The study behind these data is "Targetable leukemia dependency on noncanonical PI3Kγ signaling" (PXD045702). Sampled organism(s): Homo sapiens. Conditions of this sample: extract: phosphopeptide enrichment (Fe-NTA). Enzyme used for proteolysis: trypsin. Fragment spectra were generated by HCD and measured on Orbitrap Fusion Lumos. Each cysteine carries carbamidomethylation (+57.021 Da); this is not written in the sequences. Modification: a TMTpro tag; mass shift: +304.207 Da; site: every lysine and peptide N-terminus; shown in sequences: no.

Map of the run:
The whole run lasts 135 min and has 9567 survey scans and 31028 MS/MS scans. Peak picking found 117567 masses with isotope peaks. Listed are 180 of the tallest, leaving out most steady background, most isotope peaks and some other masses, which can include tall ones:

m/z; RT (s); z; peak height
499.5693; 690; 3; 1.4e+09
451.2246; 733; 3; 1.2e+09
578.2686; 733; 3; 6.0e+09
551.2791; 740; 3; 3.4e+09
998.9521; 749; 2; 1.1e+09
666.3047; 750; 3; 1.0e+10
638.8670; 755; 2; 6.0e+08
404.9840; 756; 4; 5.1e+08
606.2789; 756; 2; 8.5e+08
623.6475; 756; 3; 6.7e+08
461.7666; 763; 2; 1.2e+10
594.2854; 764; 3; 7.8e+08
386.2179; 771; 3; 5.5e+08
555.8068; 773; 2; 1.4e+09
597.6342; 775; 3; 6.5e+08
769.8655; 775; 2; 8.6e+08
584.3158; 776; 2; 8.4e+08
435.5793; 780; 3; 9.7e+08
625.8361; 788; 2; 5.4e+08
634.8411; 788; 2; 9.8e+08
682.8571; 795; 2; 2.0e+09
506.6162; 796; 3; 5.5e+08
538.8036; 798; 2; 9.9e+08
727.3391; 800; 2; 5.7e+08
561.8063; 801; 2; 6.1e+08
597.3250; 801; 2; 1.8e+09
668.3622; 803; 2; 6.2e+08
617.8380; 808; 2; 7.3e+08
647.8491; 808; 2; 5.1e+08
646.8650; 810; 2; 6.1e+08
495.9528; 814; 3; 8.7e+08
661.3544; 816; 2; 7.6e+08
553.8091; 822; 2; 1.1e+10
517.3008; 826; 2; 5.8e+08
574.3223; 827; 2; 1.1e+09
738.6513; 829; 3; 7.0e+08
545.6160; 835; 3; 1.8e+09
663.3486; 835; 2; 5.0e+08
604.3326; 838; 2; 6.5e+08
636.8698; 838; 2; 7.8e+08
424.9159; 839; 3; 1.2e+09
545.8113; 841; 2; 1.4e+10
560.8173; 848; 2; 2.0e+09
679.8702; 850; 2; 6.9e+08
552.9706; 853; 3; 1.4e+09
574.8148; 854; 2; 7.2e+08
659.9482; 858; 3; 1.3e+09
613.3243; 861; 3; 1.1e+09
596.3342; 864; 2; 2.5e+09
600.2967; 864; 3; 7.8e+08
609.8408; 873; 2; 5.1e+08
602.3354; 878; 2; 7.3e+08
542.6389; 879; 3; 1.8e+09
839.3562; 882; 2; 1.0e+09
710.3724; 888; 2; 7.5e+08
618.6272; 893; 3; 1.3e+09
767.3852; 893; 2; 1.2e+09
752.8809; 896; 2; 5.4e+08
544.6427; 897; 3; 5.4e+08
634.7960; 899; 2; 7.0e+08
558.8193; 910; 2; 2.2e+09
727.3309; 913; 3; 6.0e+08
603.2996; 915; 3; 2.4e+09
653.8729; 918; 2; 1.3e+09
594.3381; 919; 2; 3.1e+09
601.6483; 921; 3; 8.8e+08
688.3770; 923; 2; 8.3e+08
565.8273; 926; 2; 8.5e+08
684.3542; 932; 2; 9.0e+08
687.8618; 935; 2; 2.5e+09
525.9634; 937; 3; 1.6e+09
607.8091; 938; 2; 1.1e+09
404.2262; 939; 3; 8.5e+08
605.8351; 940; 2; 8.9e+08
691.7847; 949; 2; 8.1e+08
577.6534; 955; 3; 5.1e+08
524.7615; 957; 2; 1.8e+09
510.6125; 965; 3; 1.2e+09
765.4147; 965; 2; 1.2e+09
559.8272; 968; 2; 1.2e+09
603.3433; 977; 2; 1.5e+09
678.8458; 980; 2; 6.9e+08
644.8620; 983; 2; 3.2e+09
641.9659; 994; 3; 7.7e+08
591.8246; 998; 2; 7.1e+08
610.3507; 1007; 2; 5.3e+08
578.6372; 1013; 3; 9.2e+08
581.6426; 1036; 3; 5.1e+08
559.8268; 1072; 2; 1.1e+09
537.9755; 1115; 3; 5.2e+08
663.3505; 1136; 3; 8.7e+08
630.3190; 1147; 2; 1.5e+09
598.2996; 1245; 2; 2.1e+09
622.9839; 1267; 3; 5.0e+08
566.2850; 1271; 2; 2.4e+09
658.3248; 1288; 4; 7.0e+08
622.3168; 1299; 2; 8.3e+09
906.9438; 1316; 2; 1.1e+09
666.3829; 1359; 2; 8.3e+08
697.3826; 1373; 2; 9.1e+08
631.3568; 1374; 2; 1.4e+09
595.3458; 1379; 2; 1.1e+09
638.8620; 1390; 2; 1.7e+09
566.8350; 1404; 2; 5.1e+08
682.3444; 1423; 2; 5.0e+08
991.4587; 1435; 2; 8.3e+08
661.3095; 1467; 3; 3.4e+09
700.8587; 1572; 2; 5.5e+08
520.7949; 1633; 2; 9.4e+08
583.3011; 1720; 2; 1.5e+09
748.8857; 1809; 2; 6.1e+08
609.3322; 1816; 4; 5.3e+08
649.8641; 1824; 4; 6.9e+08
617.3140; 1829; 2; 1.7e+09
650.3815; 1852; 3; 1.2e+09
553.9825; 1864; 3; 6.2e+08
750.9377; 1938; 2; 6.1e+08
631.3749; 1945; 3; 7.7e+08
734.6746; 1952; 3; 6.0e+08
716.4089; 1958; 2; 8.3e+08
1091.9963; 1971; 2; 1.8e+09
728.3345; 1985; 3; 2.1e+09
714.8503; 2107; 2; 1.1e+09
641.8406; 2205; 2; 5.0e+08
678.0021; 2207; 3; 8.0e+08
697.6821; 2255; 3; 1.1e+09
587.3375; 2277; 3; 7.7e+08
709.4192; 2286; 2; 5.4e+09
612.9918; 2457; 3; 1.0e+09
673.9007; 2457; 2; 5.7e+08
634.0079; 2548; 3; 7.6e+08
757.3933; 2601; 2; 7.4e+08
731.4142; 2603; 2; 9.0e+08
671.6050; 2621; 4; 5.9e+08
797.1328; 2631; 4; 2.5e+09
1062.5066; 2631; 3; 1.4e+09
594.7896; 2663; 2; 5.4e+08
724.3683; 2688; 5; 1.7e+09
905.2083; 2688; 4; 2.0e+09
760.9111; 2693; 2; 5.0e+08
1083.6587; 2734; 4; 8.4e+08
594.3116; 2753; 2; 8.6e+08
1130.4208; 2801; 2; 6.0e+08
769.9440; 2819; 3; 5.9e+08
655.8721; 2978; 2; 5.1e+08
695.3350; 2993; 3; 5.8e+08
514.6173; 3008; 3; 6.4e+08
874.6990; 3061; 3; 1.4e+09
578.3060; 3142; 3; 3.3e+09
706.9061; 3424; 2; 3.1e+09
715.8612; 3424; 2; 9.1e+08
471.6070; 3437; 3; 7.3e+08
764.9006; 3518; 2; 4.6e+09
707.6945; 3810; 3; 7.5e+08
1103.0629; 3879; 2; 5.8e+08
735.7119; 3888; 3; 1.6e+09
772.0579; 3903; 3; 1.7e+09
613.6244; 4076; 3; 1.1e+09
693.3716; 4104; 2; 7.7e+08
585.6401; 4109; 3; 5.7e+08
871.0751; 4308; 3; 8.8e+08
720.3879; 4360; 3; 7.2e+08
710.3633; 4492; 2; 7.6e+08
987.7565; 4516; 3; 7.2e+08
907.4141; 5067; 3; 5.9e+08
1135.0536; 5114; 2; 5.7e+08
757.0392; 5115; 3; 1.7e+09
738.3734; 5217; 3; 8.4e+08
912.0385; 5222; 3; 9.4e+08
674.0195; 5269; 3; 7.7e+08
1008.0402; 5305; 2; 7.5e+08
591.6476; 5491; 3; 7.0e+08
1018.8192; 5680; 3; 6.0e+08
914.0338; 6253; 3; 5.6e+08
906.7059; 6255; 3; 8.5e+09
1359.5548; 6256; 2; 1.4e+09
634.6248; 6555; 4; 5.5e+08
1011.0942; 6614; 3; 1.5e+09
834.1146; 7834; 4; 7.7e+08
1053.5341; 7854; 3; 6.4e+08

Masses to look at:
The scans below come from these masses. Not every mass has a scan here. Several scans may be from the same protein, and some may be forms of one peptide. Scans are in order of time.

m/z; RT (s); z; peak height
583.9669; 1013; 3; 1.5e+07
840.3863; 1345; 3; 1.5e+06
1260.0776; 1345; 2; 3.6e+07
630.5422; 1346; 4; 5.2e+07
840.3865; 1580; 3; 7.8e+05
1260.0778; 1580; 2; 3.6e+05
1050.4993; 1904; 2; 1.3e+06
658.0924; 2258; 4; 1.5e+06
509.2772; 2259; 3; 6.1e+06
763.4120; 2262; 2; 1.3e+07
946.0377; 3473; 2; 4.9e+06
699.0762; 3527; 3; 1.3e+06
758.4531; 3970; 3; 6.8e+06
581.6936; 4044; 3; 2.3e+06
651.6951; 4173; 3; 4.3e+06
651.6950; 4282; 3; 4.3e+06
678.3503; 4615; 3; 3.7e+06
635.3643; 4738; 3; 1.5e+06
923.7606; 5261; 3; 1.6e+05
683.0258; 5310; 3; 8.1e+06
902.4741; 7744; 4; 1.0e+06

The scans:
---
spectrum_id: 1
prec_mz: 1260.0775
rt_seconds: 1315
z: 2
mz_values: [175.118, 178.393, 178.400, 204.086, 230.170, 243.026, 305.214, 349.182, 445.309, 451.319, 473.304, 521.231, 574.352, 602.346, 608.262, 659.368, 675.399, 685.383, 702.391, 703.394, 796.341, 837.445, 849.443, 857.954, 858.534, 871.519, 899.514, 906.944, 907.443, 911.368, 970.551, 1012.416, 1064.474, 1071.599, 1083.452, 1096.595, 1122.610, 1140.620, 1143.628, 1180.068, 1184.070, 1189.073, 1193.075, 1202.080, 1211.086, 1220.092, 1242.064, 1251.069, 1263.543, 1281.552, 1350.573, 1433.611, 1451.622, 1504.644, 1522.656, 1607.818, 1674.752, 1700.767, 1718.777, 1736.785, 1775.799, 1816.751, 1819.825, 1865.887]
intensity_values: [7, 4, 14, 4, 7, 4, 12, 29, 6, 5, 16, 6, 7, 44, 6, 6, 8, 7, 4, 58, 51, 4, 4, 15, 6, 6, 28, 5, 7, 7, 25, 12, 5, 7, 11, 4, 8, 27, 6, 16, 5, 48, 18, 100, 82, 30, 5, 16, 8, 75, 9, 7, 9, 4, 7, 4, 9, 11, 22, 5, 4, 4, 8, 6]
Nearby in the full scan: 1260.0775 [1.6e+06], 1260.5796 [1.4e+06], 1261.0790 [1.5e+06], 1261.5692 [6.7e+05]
Assignment: PAETPVATS[+79.9663]PTATDSTSGDSSR (near certain, 99%)
Peak labels:
y1+ +R	175.118
y3+ +SS	349.182
y5+ +GD	521.231
y6+ +S	608.262
y8+ +ST	796.341
y9+ +D	911.368
y10+ +T	1012.416
y11+ +A	1083.452
y13+ +PT	1281.552
y18+	1816.751
b2+ +PA	473.304
b3+ +E	602.346
b4+ +T	703.394
b6+ +PV	899.514
b7+ +A	970.551
b8+ +T	1071.599
y13-H2O+	1263.543
y14-H3PO4+	1350.573
y15-H3PO4+	1451.622
y16-H3PO4+	1522.656
y18-H3PO4+	1718.777
y19-H3PO4+	1819.825
b4-H2O+	685.383
b9-H3PO4+	1140.620
a2+	445.309
a3+	574.352
a4+	675.399
a6+	871.519
p-H3PO4++	1211.086
p-H2O++	1251.069
tag ion	305.214

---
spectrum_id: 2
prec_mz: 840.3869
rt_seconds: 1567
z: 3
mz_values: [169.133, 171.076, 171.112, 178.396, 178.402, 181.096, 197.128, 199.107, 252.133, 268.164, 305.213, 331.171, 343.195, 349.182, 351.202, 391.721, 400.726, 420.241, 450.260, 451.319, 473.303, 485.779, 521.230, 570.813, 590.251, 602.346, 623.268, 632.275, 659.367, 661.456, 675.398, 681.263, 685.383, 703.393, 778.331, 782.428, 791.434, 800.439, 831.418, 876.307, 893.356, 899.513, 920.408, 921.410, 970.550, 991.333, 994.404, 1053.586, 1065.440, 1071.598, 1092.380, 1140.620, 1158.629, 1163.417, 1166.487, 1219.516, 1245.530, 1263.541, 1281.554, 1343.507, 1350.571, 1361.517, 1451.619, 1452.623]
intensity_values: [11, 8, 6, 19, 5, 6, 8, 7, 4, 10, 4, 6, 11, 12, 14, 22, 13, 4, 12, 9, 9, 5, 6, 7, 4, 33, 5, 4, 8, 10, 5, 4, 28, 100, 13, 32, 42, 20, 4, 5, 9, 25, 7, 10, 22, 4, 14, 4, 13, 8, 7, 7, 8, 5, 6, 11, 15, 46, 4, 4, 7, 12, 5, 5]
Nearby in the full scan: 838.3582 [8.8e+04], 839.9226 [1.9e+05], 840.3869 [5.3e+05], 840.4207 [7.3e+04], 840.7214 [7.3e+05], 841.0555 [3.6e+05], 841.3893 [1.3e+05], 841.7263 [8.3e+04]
Same neutral mass as scan 1, in a different charge state, but 4 min later. A modification may sit on another residue here, which would move the fragments between the two sites. Shared peaks include that scan's b2+, b3+, b4+, b6+, b7+, b8+, y3+ and y5+.
Assignment: PAETPVATSPTATDSTS[+79.9663]GDSSR (very likely, 85%); PAETPVATSPTATDS[+79.9663]TSGDSSR (long shot, 5%)
Same sequence; the site is what is uncertain.
Peak labels for the first candidate:
y3+ +SSR	349.182
y5+ +GD	521.230
y8+ +STS[+79.9663]	876.307
y9+ +D	991.333
y10+ +T	1092.380
y11+ +A	1163.417
y13+ +PT	1361.517
y13++	681.263
b2+ +PA	473.303
b3+ +E	602.346
b4+ +T	703.393
b5+ +P	800.439
b6+ +V	899.513
b7+ +A	970.550
b8+ +T	1071.598
b9+ +S	1158.629
y3-H2O+	331.171
y6-H3PO4+	590.251
y8-H3PO4+	778.331
y9-H3PO4+	893.356
y10-H3PO4+	994.404
y11-H3PO4+	1065.440
y12-H3PO4+	1166.487
y13-H3PO4+	1263.541
y13-H2O+	1343.507
y13-H3PO4++	632.275
y14-H3PO4+	1350.571
y15-H3PO4+	1451.619
b4-H2O+	685.383
b5-H2O+	782.428
b8-H2O+	1053.586
b9-H2O+	1140.620
a4+	675.398
int. PV-CO	169.133
int. VA	171.112
int. TP-H2O	181.096
int. PV	197.128
int. TP	199.107
int. PVA	268.164
tag ion	305.213
y15-H3PO4+ iso1	1452.623

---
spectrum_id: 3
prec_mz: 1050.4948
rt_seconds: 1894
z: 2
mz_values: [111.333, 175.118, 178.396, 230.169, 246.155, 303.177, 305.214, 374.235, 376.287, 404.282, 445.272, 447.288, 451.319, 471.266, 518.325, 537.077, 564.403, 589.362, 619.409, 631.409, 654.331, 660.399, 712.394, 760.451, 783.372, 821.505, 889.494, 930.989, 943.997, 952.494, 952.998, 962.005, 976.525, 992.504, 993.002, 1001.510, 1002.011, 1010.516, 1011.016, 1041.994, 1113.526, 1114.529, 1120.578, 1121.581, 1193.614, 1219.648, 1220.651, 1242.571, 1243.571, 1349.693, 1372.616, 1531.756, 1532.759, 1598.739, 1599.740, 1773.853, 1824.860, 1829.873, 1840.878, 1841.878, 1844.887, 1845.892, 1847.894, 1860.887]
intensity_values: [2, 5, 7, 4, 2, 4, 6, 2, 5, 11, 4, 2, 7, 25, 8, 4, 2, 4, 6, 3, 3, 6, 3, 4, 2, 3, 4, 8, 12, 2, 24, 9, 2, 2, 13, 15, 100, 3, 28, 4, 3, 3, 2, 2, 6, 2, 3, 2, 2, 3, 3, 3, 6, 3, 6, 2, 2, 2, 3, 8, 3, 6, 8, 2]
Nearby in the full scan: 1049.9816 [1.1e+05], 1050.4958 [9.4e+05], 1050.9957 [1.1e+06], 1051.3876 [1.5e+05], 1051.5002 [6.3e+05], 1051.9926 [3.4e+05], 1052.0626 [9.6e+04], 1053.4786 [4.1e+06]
Assignment: VNLEESSGVENS[+79.9663]PAGAR (near certain, 99%)
Peak labels:
y1+ +R	175.118
y2+ +A	246.155
y3+ +G	303.177
y5+ +PA	471.266
b1+ +V	404.282
b2+ +N	518.325
b3+ +L	631.409
b4+ +E	760.451
b5+ +E	889.494
b6+ +S	976.525
b8+ +SG	1120.578
b9+ +V	1219.648
y7-H3PO4+	654.331
y8-H3PO4+	783.372
y12-H3PO4+	1113.526
y13-H3PO4+	1242.571
y16-H3PO4+	1598.739
b12-H3PO4+	1531.756
a1+	376.287
p-H3PO4++	1001.510
p-NH3++	1041.994
tag ion	305.214
y12-H3PO4+ iso1	1114.529
b8+ iso1	1121.581
b9+ iso1	1220.651
y13-H3PO4+ iso1	1243.571

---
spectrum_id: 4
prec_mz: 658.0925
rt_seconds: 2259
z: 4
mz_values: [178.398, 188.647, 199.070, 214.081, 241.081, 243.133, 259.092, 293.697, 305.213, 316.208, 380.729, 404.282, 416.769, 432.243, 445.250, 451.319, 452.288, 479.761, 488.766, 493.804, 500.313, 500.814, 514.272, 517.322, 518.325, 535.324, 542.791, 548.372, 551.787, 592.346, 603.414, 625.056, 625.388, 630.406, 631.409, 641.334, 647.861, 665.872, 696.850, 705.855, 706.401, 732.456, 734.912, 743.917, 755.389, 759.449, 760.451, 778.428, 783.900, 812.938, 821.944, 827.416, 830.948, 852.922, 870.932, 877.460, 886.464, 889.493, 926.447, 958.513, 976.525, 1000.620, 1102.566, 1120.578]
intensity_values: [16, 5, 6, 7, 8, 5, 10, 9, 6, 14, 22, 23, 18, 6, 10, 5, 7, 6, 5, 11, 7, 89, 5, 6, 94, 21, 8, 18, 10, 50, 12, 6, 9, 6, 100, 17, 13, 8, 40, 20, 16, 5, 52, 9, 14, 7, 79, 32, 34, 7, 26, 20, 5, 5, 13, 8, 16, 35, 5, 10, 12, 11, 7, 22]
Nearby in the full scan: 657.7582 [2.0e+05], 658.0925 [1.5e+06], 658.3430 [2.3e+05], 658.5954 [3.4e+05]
Relative to scan 3, the neutral mass is about 529.37 Da heavier. Shared peaks include scan 3's b1+, b2+, b3+, b4+, b5+, b6+ and b8+. Moved by the same mass: that scan's y5+ to 1000.620 (y7+ here).
Assignment: VNLEESSGVENS[+79.9663]PAGARPK (near certain, 99%)
Peak labels:
y1+ +K	451.319
y2+ +P	548.372
y5++ +GAR	416.769
y6++ +A	452.288
y7+ +P	1000.620
y7++	500.814
y9++ +NS[+79.9663]	641.334
y10++ +E	705.855
y11++ +V	755.389
y12++ +G	783.900
y13++ +S	827.416
y14++ +S	870.932
b1+ +V	404.282
b2+ +N	518.325
b3+ +L	631.409
b4+ +E	760.451
b5+ +E	889.493
b6+ +S	976.525
b8+ +SG	1120.578
y8-H3PO4++	535.324
y9-H3PO4++	592.346
y10-H2O++	696.850
y11-H3PO4++	706.401
y12-H3PO4++	734.912
y13-H3PO4++	778.428
y14-H3PO4++	821.944
y15-H3PO4++	886.464
y15-H2O++	926.447
b2-H2O+	500.313
b6-H2O+	958.513
b8-H2O+	1102.566
a3+	603.414
a4+	732.456
int. EE-H2O	241.081
int. LE	243.133
int. EE	259.092
tag ion	305.213

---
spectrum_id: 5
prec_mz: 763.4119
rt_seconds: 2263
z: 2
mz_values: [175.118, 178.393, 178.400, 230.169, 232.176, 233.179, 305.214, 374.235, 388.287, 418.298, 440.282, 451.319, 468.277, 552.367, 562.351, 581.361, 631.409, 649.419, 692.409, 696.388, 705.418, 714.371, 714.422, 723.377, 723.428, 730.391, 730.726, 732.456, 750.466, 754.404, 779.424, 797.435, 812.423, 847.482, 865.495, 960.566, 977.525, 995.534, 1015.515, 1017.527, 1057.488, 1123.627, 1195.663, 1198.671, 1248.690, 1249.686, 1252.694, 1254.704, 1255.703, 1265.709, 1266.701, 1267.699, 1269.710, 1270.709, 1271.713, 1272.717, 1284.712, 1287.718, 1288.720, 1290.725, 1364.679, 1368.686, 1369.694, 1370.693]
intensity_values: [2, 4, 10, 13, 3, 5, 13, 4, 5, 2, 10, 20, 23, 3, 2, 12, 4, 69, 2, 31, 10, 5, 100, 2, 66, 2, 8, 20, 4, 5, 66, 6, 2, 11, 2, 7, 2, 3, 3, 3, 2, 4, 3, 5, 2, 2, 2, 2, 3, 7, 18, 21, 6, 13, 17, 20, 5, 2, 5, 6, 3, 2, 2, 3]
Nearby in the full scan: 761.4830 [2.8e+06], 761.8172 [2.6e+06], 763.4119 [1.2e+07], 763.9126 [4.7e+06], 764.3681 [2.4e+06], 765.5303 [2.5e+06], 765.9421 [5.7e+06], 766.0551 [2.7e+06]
Assignment: YLDT[+79.9663]PTK (near certain, 99%)
Peak labels:
y1+ +K	451.319
y2+ +T	552.367
y3+ +P	649.419
b1+ +Y	468.277
b2+ +L	581.361
b3+ +D	696.388
y3-H2O+	631.409
y4-H3PO4+	732.456
y4-H2O+	812.423
y5-H3PO4+	847.482
y6-H3PO4+	960.566
b4-H3PO4+	779.424
b6-H3PO4+	977.525
b6-H2O+	1057.488
a1+	440.282
p-H3PO4++	714.422
p-H2O++	754.404
tag ion	305.214

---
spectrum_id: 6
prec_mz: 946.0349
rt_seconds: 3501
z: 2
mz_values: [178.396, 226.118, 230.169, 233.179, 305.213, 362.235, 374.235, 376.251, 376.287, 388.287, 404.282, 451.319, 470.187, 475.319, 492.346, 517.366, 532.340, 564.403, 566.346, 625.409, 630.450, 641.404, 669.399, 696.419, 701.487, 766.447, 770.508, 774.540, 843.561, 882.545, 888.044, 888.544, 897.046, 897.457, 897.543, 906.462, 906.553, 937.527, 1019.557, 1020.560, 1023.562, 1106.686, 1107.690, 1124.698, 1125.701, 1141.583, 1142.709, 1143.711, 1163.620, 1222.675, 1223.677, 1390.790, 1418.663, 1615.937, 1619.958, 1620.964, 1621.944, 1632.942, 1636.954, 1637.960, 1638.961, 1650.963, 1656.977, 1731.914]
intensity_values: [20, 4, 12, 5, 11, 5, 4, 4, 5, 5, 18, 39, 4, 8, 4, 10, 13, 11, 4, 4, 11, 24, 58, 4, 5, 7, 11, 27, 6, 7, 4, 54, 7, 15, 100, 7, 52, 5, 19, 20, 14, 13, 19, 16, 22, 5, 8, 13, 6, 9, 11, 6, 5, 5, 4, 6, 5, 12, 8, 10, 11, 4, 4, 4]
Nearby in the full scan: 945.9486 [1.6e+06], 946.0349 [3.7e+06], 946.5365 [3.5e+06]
Assignment: GLGHPPSS[+79.9663]PLLK (very likely, 90%); GLGHPPS[+79.9663]SPLLK (long shot, 10%)
Same sequence; the site is what is uncertain.
Peak labels for the first candidate:
y1+ +K	451.319
y2+ +L	564.403
y4+ +PL	774.540
y8+	1222.675
b1+ +G	362.235
b2+ +L	475.319
b3+ +G	532.340
b4+ +H	669.399
b5+ +P	766.447
y5-H3PO4+	843.561
y8-H3PO4+	1124.698
b8-H3PO4+	1019.557
a4+	641.404
p-H3PO4++	897.046
p-NH3++	937.527
tag ion	305.213
b8-H3PO4+ iso1	1020.560
y8-H3PO4+ iso1	1125.701
y8+ iso1	1223.677

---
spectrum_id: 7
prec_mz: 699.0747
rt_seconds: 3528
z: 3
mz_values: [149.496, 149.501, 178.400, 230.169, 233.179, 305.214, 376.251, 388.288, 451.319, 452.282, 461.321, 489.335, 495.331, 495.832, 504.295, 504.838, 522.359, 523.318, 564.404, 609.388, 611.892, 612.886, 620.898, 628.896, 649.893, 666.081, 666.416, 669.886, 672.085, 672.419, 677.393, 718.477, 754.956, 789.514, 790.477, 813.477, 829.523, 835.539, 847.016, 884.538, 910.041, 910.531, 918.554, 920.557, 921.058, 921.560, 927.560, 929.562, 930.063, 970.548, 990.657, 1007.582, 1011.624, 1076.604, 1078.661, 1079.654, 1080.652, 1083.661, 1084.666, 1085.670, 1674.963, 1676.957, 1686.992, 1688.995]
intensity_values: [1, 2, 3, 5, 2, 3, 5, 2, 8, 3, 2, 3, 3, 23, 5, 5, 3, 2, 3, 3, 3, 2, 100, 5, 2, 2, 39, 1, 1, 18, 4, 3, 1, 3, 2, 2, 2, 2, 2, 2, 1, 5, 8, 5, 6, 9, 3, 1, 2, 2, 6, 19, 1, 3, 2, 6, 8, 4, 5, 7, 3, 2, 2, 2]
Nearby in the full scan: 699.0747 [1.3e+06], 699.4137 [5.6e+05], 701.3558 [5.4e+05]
Assignment: AIKS[+79.9663]PPGFSAK (near certain, 99%)
Peak labels:
y1+ +K	451.319
y2+ +A	522.359
y3+ +S	609.388
y5+ +GF	813.477
y6+ +P	910.531
y7+ +P	1007.582
y7++	504.295
b1+ +A	376.251
b2+ +I	489.335
b3++ +K	461.321
y8-H3PO4+	1076.604
y9-H3PO4++	754.956
b4-H3PO4+	990.657
b4-H3PO4++	495.832
p-H3PO4+++	666.416
tag ion	305.214

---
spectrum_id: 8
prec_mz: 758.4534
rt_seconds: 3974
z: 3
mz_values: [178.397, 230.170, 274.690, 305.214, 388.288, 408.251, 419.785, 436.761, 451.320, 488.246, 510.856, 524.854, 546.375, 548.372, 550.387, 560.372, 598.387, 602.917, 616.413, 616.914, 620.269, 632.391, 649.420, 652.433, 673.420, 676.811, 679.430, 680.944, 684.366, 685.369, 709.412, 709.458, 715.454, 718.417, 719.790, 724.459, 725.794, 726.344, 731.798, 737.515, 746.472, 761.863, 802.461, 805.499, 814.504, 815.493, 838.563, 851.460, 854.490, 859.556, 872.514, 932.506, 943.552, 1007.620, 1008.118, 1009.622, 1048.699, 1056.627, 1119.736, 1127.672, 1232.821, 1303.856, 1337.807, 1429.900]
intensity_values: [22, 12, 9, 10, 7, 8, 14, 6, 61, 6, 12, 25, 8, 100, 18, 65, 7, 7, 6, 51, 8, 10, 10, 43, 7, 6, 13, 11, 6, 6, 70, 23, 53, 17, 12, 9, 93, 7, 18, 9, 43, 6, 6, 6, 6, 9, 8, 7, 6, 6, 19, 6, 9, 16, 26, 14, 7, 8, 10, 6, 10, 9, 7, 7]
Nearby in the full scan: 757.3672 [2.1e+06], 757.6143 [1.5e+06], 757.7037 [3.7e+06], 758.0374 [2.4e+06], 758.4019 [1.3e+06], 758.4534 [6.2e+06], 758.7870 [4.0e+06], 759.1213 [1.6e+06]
Assignment: KTPLALAGS[+79.9663]PTPK (near certain, 99%)
Peak labels:
y1+ +K	451.320
y2+ +P	548.372
y2++	274.690
y3+ +T	649.420
y4+ +P	746.472
b1+ +K	737.515
b2+ +T	838.563
b2++	419.785
b4+ +PL	1048.699
b4++	524.854
b5+ +A	1119.736
b5++	560.372
b6+ +L	1232.821
b6++	616.914
b7+ +A	1303.856
b7++	652.433
b8++ +G	680.944
y3-NH3+	632.391
y5-H3PO4+	815.493
y5-H3PO4++	408.251
y6-H3PO4+	872.514
y6-H3PO4++	436.761
y7-H3PO4+	943.552
y8-H3PO4+	1056.627
y9-H3PO4+	1127.672
y11-H3PO4+	1337.807
b9-H3PO4+	1429.900
b9-H3PO4++	715.454
b11-H3PO4++	814.504
b11-H2O++	854.490
p-H3PO4+++	725.794
tag ion	305.214

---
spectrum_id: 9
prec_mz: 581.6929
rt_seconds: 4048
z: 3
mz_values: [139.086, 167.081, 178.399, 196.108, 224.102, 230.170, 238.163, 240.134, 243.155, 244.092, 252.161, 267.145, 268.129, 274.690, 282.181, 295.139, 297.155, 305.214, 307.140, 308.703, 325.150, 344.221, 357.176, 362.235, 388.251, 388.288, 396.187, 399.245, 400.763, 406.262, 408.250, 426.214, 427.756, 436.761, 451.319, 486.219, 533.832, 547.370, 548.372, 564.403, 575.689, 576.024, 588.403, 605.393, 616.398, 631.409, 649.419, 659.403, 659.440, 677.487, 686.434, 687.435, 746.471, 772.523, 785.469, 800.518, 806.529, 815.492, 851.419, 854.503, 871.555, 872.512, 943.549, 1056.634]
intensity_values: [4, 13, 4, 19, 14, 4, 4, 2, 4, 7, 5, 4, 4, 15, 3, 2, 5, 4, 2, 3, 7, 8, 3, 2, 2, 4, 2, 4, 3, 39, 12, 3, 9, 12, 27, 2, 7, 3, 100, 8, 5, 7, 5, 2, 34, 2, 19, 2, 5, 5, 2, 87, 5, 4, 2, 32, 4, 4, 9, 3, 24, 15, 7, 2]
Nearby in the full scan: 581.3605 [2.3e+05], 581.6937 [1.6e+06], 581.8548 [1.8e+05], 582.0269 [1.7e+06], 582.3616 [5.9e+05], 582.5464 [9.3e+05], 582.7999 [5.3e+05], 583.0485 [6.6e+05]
Against scan 8, the neutral mass is about 530.28 Da lighter. Recurring here: that scan's y1+, y2+, y2++, y3+ and y4+.
Assignment: TPLALAGS[-18.0106]PTPK (very likely, 90%)
Peak labels:
y1+ +K	451.319
y2+ +P	548.372
y2++	274.690
y3+ +T	649.419
y4+ +P	746.471
y5+ +S[-18.0106]	815.492
y5++	408.250
y6+ +G	872.512
y6++	436.761
y7+ +A	943.549
y8+ +L	1056.634
b1+ +T	406.262
b3+ +PL	616.398
b4+ +A	687.435
b5+ +L	800.518
b6+ +A	871.555
y3-H2O+	631.409
y5-H2O++	399.245
y6-H2O+	854.503
y6-H2O++	427.756
a3+	588.403
a4+	659.440
a5+	772.523
p-H2O+++	575.689
int. S[-18.0106]P-CO	139.086
int. S[-18.0106]P	167.081
int. GS[-18.0106]P	224.102
int. S[-18.0106]PT	268.129
int. PLA	282.181
int. AGS[-18.0106]P	295.139
int. GS[-18.0106]PT	325.150
tag ion	305.214
p-H2O+++ iso1	576.024

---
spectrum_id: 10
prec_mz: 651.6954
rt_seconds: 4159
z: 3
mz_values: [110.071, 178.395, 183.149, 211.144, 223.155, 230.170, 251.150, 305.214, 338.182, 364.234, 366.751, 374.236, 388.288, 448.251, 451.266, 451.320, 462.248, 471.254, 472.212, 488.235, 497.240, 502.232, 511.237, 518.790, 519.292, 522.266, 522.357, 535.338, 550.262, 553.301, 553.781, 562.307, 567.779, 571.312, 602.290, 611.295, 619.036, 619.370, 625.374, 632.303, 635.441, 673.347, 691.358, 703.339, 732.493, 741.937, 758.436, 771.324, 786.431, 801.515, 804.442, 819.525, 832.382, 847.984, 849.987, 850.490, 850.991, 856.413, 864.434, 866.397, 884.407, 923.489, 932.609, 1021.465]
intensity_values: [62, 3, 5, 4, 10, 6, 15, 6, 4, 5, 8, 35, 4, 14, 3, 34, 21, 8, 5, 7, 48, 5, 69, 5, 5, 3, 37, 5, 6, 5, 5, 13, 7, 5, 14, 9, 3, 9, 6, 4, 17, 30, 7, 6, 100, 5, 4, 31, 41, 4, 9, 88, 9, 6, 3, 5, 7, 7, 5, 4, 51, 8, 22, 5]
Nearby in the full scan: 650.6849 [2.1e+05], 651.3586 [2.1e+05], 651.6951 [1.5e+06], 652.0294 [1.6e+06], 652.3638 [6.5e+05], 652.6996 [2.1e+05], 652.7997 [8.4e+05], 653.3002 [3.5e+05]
Assignment: S[+79.9663]PSDLHISPLAK (near certain, 99%)
Peak labels:
y1+ +K	451.320
y2+ +A	522.357
y3+ +L	635.441
y4+ +P	732.493
y4++	366.751
y5+ +S	819.525
y6+ +I	932.609
y7++ +H	535.338
b1+ +S[+79.9663]	472.212
b4+ +PSD	771.324
b5+ +L	884.407
b6+ +H	1021.465
b6++	511.237
b7++ +I	567.779
b8++ +S	611.295
y5-H2O+	801.515
b4-H3PO4+	673.347
b5-H3PO4+	786.431
b5-H2O+	866.397
b6-H3PO4+	923.489
b6-H3PO4++	462.248
b6-H2O++	502.232
b7-H3PO4++	518.790
b8-H3PO4++	562.307
b8-H2O++	602.290
a5+	856.413
p-H3PO4+++	619.036
int. PL-CO	183.149
int. PL	211.144
int. LH-CO	223.155
int. LH	251.150
int. HIS	338.182
int. LHI	364.234
int. LHIS	451.266
int. PSDLH	550.262
imm(H)	110.071
tag ion	305.214
b7-H3PO4++ iso1	519.292

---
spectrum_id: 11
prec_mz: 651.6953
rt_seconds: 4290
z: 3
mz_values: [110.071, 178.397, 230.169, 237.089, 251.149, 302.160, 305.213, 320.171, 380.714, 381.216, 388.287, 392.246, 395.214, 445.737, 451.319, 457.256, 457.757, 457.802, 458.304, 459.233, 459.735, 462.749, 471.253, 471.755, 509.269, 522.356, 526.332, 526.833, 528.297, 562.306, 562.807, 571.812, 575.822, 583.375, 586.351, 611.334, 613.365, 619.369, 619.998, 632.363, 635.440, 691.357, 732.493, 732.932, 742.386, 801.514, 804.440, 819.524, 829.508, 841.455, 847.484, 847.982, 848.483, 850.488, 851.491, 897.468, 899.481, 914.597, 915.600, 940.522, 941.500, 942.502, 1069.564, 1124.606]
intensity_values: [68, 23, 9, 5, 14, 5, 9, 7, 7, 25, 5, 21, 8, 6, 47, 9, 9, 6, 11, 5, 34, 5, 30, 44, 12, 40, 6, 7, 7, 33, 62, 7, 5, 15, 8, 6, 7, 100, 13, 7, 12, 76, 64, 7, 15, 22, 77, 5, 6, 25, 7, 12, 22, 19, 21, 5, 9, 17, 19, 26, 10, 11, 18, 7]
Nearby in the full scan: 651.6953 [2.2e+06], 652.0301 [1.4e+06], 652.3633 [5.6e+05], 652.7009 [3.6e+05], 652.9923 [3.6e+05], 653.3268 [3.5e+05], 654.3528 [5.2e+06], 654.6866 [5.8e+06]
Same precursor as scan 10, but 2 min later. A modification may sit on another residue here, which would move the fragments between the two sites. The peaks in common include scan 10's y1+, y2+, y3+ and y4+.
Assignment: SPSDLHIS[+79.9663]PLAK (near certain, 99%)
Peak labels:
y1+ +K	451.319
y2+ +A	522.356
y3+ +L	635.440
y4+ +P	732.493
b1+ +S	392.246
b4+ +PSD	691.357
b5+ +L	804.440
b6+ +H	941.500
b6++	471.253
y5-H3PO4+	801.514
y6-H3PO4+	914.597
y6-H3PO4++	457.802
y7-H3PO4++	526.332
b8-H3PO4++	562.306
int. LH	251.149
imm(H)	110.071
tag ion	305.213
y7-H3PO4++ iso1	526.833
y6-H3PO4+ iso1	915.600
b6+ iso1	942.502

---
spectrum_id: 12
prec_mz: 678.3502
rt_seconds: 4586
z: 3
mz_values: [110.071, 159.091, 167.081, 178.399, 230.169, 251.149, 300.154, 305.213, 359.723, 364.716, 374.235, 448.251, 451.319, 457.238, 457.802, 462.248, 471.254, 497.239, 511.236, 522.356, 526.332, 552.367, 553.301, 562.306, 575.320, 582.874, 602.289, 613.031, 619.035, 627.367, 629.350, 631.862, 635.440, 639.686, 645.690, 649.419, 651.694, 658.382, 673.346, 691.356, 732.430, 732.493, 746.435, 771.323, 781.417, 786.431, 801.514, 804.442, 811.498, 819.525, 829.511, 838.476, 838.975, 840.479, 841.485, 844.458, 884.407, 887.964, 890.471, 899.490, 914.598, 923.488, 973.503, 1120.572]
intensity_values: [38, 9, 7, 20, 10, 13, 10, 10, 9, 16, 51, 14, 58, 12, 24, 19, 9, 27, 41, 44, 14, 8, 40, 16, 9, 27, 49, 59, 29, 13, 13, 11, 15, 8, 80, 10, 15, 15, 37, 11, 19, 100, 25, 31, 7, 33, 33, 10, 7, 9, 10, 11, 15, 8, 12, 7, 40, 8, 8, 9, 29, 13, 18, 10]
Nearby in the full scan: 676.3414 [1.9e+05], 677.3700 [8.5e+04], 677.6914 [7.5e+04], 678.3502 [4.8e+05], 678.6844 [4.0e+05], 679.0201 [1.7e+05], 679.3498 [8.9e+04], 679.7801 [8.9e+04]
Relative to scan 10, this peptide measures about 79.96 Da heavier. The peaks in common include that scan's b4+, b5+, b6++, y1+, y2+, y3+ and y4+. Moved by the same mass, divided by the ion's charge: that scan's y5+ to 899.490, y7++ to 575.320.
Assignment: S[+79.9663]PSDLHIS[+79.9663]PLAK (near certain, 99%)
Peak labels:
y1+ +K	451.319
y2+ +A	522.356
y3+ +L	635.440
y4+ +P	732.493
y5+ +S[+79.9663]	899.490
y7++ +HI	575.320
y8++ +L	631.862
y11++ +PSD	781.417
b4+	771.323
b5+ +L	884.407
b6++ +H	511.236
y5-H3PO4+	801.514
y6-H3PO4+	914.598
y6-H3PO4++	457.802
y7-H3PO4++	526.332
y8-H3PO4++	582.874
y11-H3PO4++	732.430
b4-H3PO4+	673.346
b5-H3PO4+	786.431
b6-H3PO4+	923.488
b6-H3PO4++	462.248
b8-H3PO4++	602.289
p-H3PO4+++	645.690
int. LH	251.149
imm(H)	110.071
tag ion	305.213

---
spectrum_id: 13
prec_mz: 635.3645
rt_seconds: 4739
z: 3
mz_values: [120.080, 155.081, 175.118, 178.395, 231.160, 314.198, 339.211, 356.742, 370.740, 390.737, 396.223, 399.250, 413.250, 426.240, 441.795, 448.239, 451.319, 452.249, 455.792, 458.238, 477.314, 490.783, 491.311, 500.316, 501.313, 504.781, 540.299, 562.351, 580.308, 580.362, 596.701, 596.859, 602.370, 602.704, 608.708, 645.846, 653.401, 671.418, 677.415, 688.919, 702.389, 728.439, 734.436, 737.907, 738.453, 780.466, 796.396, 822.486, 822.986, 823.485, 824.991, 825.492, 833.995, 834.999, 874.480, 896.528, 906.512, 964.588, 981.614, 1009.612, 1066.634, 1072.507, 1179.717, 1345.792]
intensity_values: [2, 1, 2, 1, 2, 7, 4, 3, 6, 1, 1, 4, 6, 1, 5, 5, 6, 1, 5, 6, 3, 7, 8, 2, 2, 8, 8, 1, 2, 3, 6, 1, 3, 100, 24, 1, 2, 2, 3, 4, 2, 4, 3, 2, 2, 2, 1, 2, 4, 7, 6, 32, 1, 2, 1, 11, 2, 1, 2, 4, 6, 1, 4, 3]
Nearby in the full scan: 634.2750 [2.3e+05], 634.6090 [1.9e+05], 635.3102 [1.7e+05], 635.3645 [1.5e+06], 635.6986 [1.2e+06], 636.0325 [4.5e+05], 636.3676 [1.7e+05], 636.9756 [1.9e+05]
Assignment: RPS[+79.9663]LGLAPGGLAVVGR (near certain, 99%)
Peak labels:
y1+ +R	175.118
y5+	501.313
y7+ +GL	671.418
y8+ +G	728.439
y9+ +P	825.492
y9++	413.250
y10+ +A	896.528
y11+ +L	1009.612
y12+ +G	1066.634
y13+ +L	1179.717
b1++ +R	231.160
b5++	448.239
b6++ +L	504.781
b7++ +A	540.299
b10++ +PGG	645.846
b11++ +L	702.389
b12++ +A	737.907
y15-H3PO4+	1345.792
b3-H3PO4++	314.198
b4-H3PO4++	370.740
b5-H3PO4++	399.250
b6-H3PO4++	455.792
b7-H3PO4+	981.614
b7-H3PO4++	491.311
b8-NH3++	580.308
b10-H3PO4++	596.859
b11-H3PO4++	653.401
b12-H3PO4++	688.919
b13-H3PO4++	738.453
p-H3PO4+++	602.704
int. PG	155.081
int. PGGLA	396.223

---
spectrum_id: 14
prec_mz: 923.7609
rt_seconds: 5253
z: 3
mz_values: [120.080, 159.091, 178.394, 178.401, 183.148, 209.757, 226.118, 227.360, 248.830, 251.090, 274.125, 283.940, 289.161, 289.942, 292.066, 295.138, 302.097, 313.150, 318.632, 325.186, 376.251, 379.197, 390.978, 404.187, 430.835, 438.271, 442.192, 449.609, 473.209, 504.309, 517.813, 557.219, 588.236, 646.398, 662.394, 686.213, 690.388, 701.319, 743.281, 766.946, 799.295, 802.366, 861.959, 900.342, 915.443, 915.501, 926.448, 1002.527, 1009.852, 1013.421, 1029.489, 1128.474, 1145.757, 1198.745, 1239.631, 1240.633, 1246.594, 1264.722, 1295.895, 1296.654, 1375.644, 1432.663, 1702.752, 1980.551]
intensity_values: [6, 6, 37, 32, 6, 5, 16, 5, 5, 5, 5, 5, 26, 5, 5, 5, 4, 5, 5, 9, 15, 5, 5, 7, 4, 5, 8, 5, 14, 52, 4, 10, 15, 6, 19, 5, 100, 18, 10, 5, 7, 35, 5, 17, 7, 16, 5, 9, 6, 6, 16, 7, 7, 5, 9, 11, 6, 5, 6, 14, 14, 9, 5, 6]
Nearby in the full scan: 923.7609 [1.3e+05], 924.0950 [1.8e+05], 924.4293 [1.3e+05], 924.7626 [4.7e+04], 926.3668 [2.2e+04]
Assignment: AQWPQSEDEGPLNLTLDS[+79.9663]DGGR (near certain, 99%)
Peak labels:
y3+ +GGR	289.161
y4+ +D	404.187
y6+ +DS[+79.9663]	686.213
y7+ +L	799.295
y8+ +T	900.342
y9+ +L	1013.421
b1+ +A	376.251
b2+ +Q	504.309
b3+ +W	690.388
b5+ +PQ	915.501
b6+ +S	1002.527
b8+ +ED	1246.594
b9+ +E	1375.644
b10+ +G	1432.663
y5-H3PO4+	473.209
y6-H3PO4+	588.236
y7-H3PO4+	701.319
y8-H3PO4+	802.366
y9-H3PO4+	915.443
y10-H3PO4+	1029.489
y12-H3PO4+	1239.631
y13-H3PO4+	1296.654
a3+	662.394
int. PQ	226.118
int. PQS-H2O	295.138
int. DEG	302.097
int. PQS	313.150
int. PLN	325.186
int. PLNL	438.271
int. PQSE	442.192
int. PQSED	557.219
imm(W)	159.091
y12-H3PO4+ iso1	1240.633

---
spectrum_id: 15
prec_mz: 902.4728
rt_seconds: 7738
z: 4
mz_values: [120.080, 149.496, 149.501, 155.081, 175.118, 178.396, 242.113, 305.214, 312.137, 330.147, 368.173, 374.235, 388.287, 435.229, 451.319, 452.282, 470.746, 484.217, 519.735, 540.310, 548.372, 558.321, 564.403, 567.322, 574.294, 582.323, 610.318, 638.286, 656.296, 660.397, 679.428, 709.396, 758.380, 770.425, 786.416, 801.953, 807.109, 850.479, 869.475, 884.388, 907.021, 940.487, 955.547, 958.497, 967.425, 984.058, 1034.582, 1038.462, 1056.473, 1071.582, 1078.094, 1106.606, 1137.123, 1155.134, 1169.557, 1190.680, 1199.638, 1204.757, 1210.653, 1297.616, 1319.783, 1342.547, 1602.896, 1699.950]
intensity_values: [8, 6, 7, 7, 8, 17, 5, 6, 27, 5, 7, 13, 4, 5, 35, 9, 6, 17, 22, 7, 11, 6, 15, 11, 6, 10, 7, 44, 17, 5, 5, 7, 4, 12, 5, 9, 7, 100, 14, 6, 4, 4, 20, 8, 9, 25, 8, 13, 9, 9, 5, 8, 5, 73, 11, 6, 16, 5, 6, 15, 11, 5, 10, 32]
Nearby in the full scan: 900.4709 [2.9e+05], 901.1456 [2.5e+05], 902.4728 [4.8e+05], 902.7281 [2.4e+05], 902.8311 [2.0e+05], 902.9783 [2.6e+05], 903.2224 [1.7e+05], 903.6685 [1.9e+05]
Assignment: S[+79.9663]PSPMTALQPGSTGPLPPADDKLEELIR at M+1 (near certain, 98%)
Peak labels:
y1+ +R	175.118
y7+	1204.757
y8+ +D	1319.783
y8++	660.397
y11+ +PAD	1602.896
y11++	801.953
y12+ +P	1699.950
y12++	850.479
y12+++	567.322
y13++ +L	907.021
y14++ +P	955.547
y15++ +G	984.058
y16++ +T	1034.582
y17++ +S	1078.094
y18++ +G	1106.606
y19++ +P	1155.134
y19+++	770.425
b3+ +S[+79.9663]PS	656.296
b5+ +PM	884.388
b7+ +TA	1056.473
b8+ +L	1169.557
b9+ +Q	1297.616
y9-NH3++	709.396
y20-NH3++	1210.653
b3-H3PO4+	558.321
b3-H2O+	638.286
b5-H3PO4+	786.416
b6-H2O+	967.425
b7-H3PO4+	958.497
b7-H2O+	1038.462
b8-H3PO4+	1071.582
b9-H3PO4+	1199.638
int. PG	155.081
int. PGS	242.113
int. PMT-H2O	312.137
int. PMT	330.147
tag ion	305.214

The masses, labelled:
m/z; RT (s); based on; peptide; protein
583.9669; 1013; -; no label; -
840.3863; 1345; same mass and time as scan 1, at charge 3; PAETPVATS[+79.9663]PTATDSTSGDSSR; RAD23B
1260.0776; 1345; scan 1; PAETPVATS[+79.9663]PTATDSTSGDSSR; RAD23B
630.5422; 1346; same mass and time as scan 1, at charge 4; PAETPVATS[+79.9663]PTATDSTSGDSSR; RAD23B
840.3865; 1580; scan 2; PAETPVATSPTATDSTS[+79.9663]GDSSR (site uncertain); RAD23B
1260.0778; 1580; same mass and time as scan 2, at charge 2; PAETPVATSPTATDSTS[+79.9663]GDSSR (site uncertain); RAD23B
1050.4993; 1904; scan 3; VNLEESSGVENS[+79.9663]PAGAR; SCFD1
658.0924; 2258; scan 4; VNLEESSGVENS[+79.9663]PAGARPK; SCFD1
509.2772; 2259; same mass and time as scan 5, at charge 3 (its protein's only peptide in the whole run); YLDT[+79.9663]PTK; TET3 (rests on one peptide)
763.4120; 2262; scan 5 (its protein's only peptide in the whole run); YLDT[+79.9663]PTK; TET3 (rests on one peptide)
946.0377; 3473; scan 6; GLGHPPSS[+79.9663]PLLK (site uncertain); WIZ
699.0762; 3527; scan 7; AIKS[+79.9663]PPGFSAK; WIZ
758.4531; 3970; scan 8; KTPLALAGS[+79.9663]PTPK; WIZ
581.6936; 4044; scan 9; TPLALAGS[-18.0106]PTPK; WIZ
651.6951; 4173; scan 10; S[+79.9663]PSDLHISPLAK; WIZ
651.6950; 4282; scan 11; SPSDLHIS[+79.9663]PLAK; WIZ
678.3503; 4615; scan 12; S[+79.9663]PSDLHIS[+79.9663]PLAK; WIZ
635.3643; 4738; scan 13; RPS[+79.9663]LGLAPGGLAVVGR; WIZ
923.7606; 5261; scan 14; AQWPQSEDEGPLNLTLDS[+79.9663]DGGR; a variant or close relative of WIZ
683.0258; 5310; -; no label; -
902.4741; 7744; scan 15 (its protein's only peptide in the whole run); S[+79.9663]PSPMTALQPGSTGPLPPADDKLEELIR at M+1; TET3 (rests on one peptide)

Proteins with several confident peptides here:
- Scans 3 and 4: 2 peptides of Sec1 family domain-containing protein 1 (SCFD1, Q8WVM8). These scans cover residues 292-310 of its 642 residues.
- Scans 5 and 15: 2 peptides of Methylcytosine dioxygenase TET3 (TET3, O43151). These scans cover residues 685-712 and 805-811 of its 1795 residues.
- Scans 6, 7, 8, 9, 10, 11, 12, 13 and 14: 7 peptides of Protein Wiz (WIZ, O95785) or of its close relatives.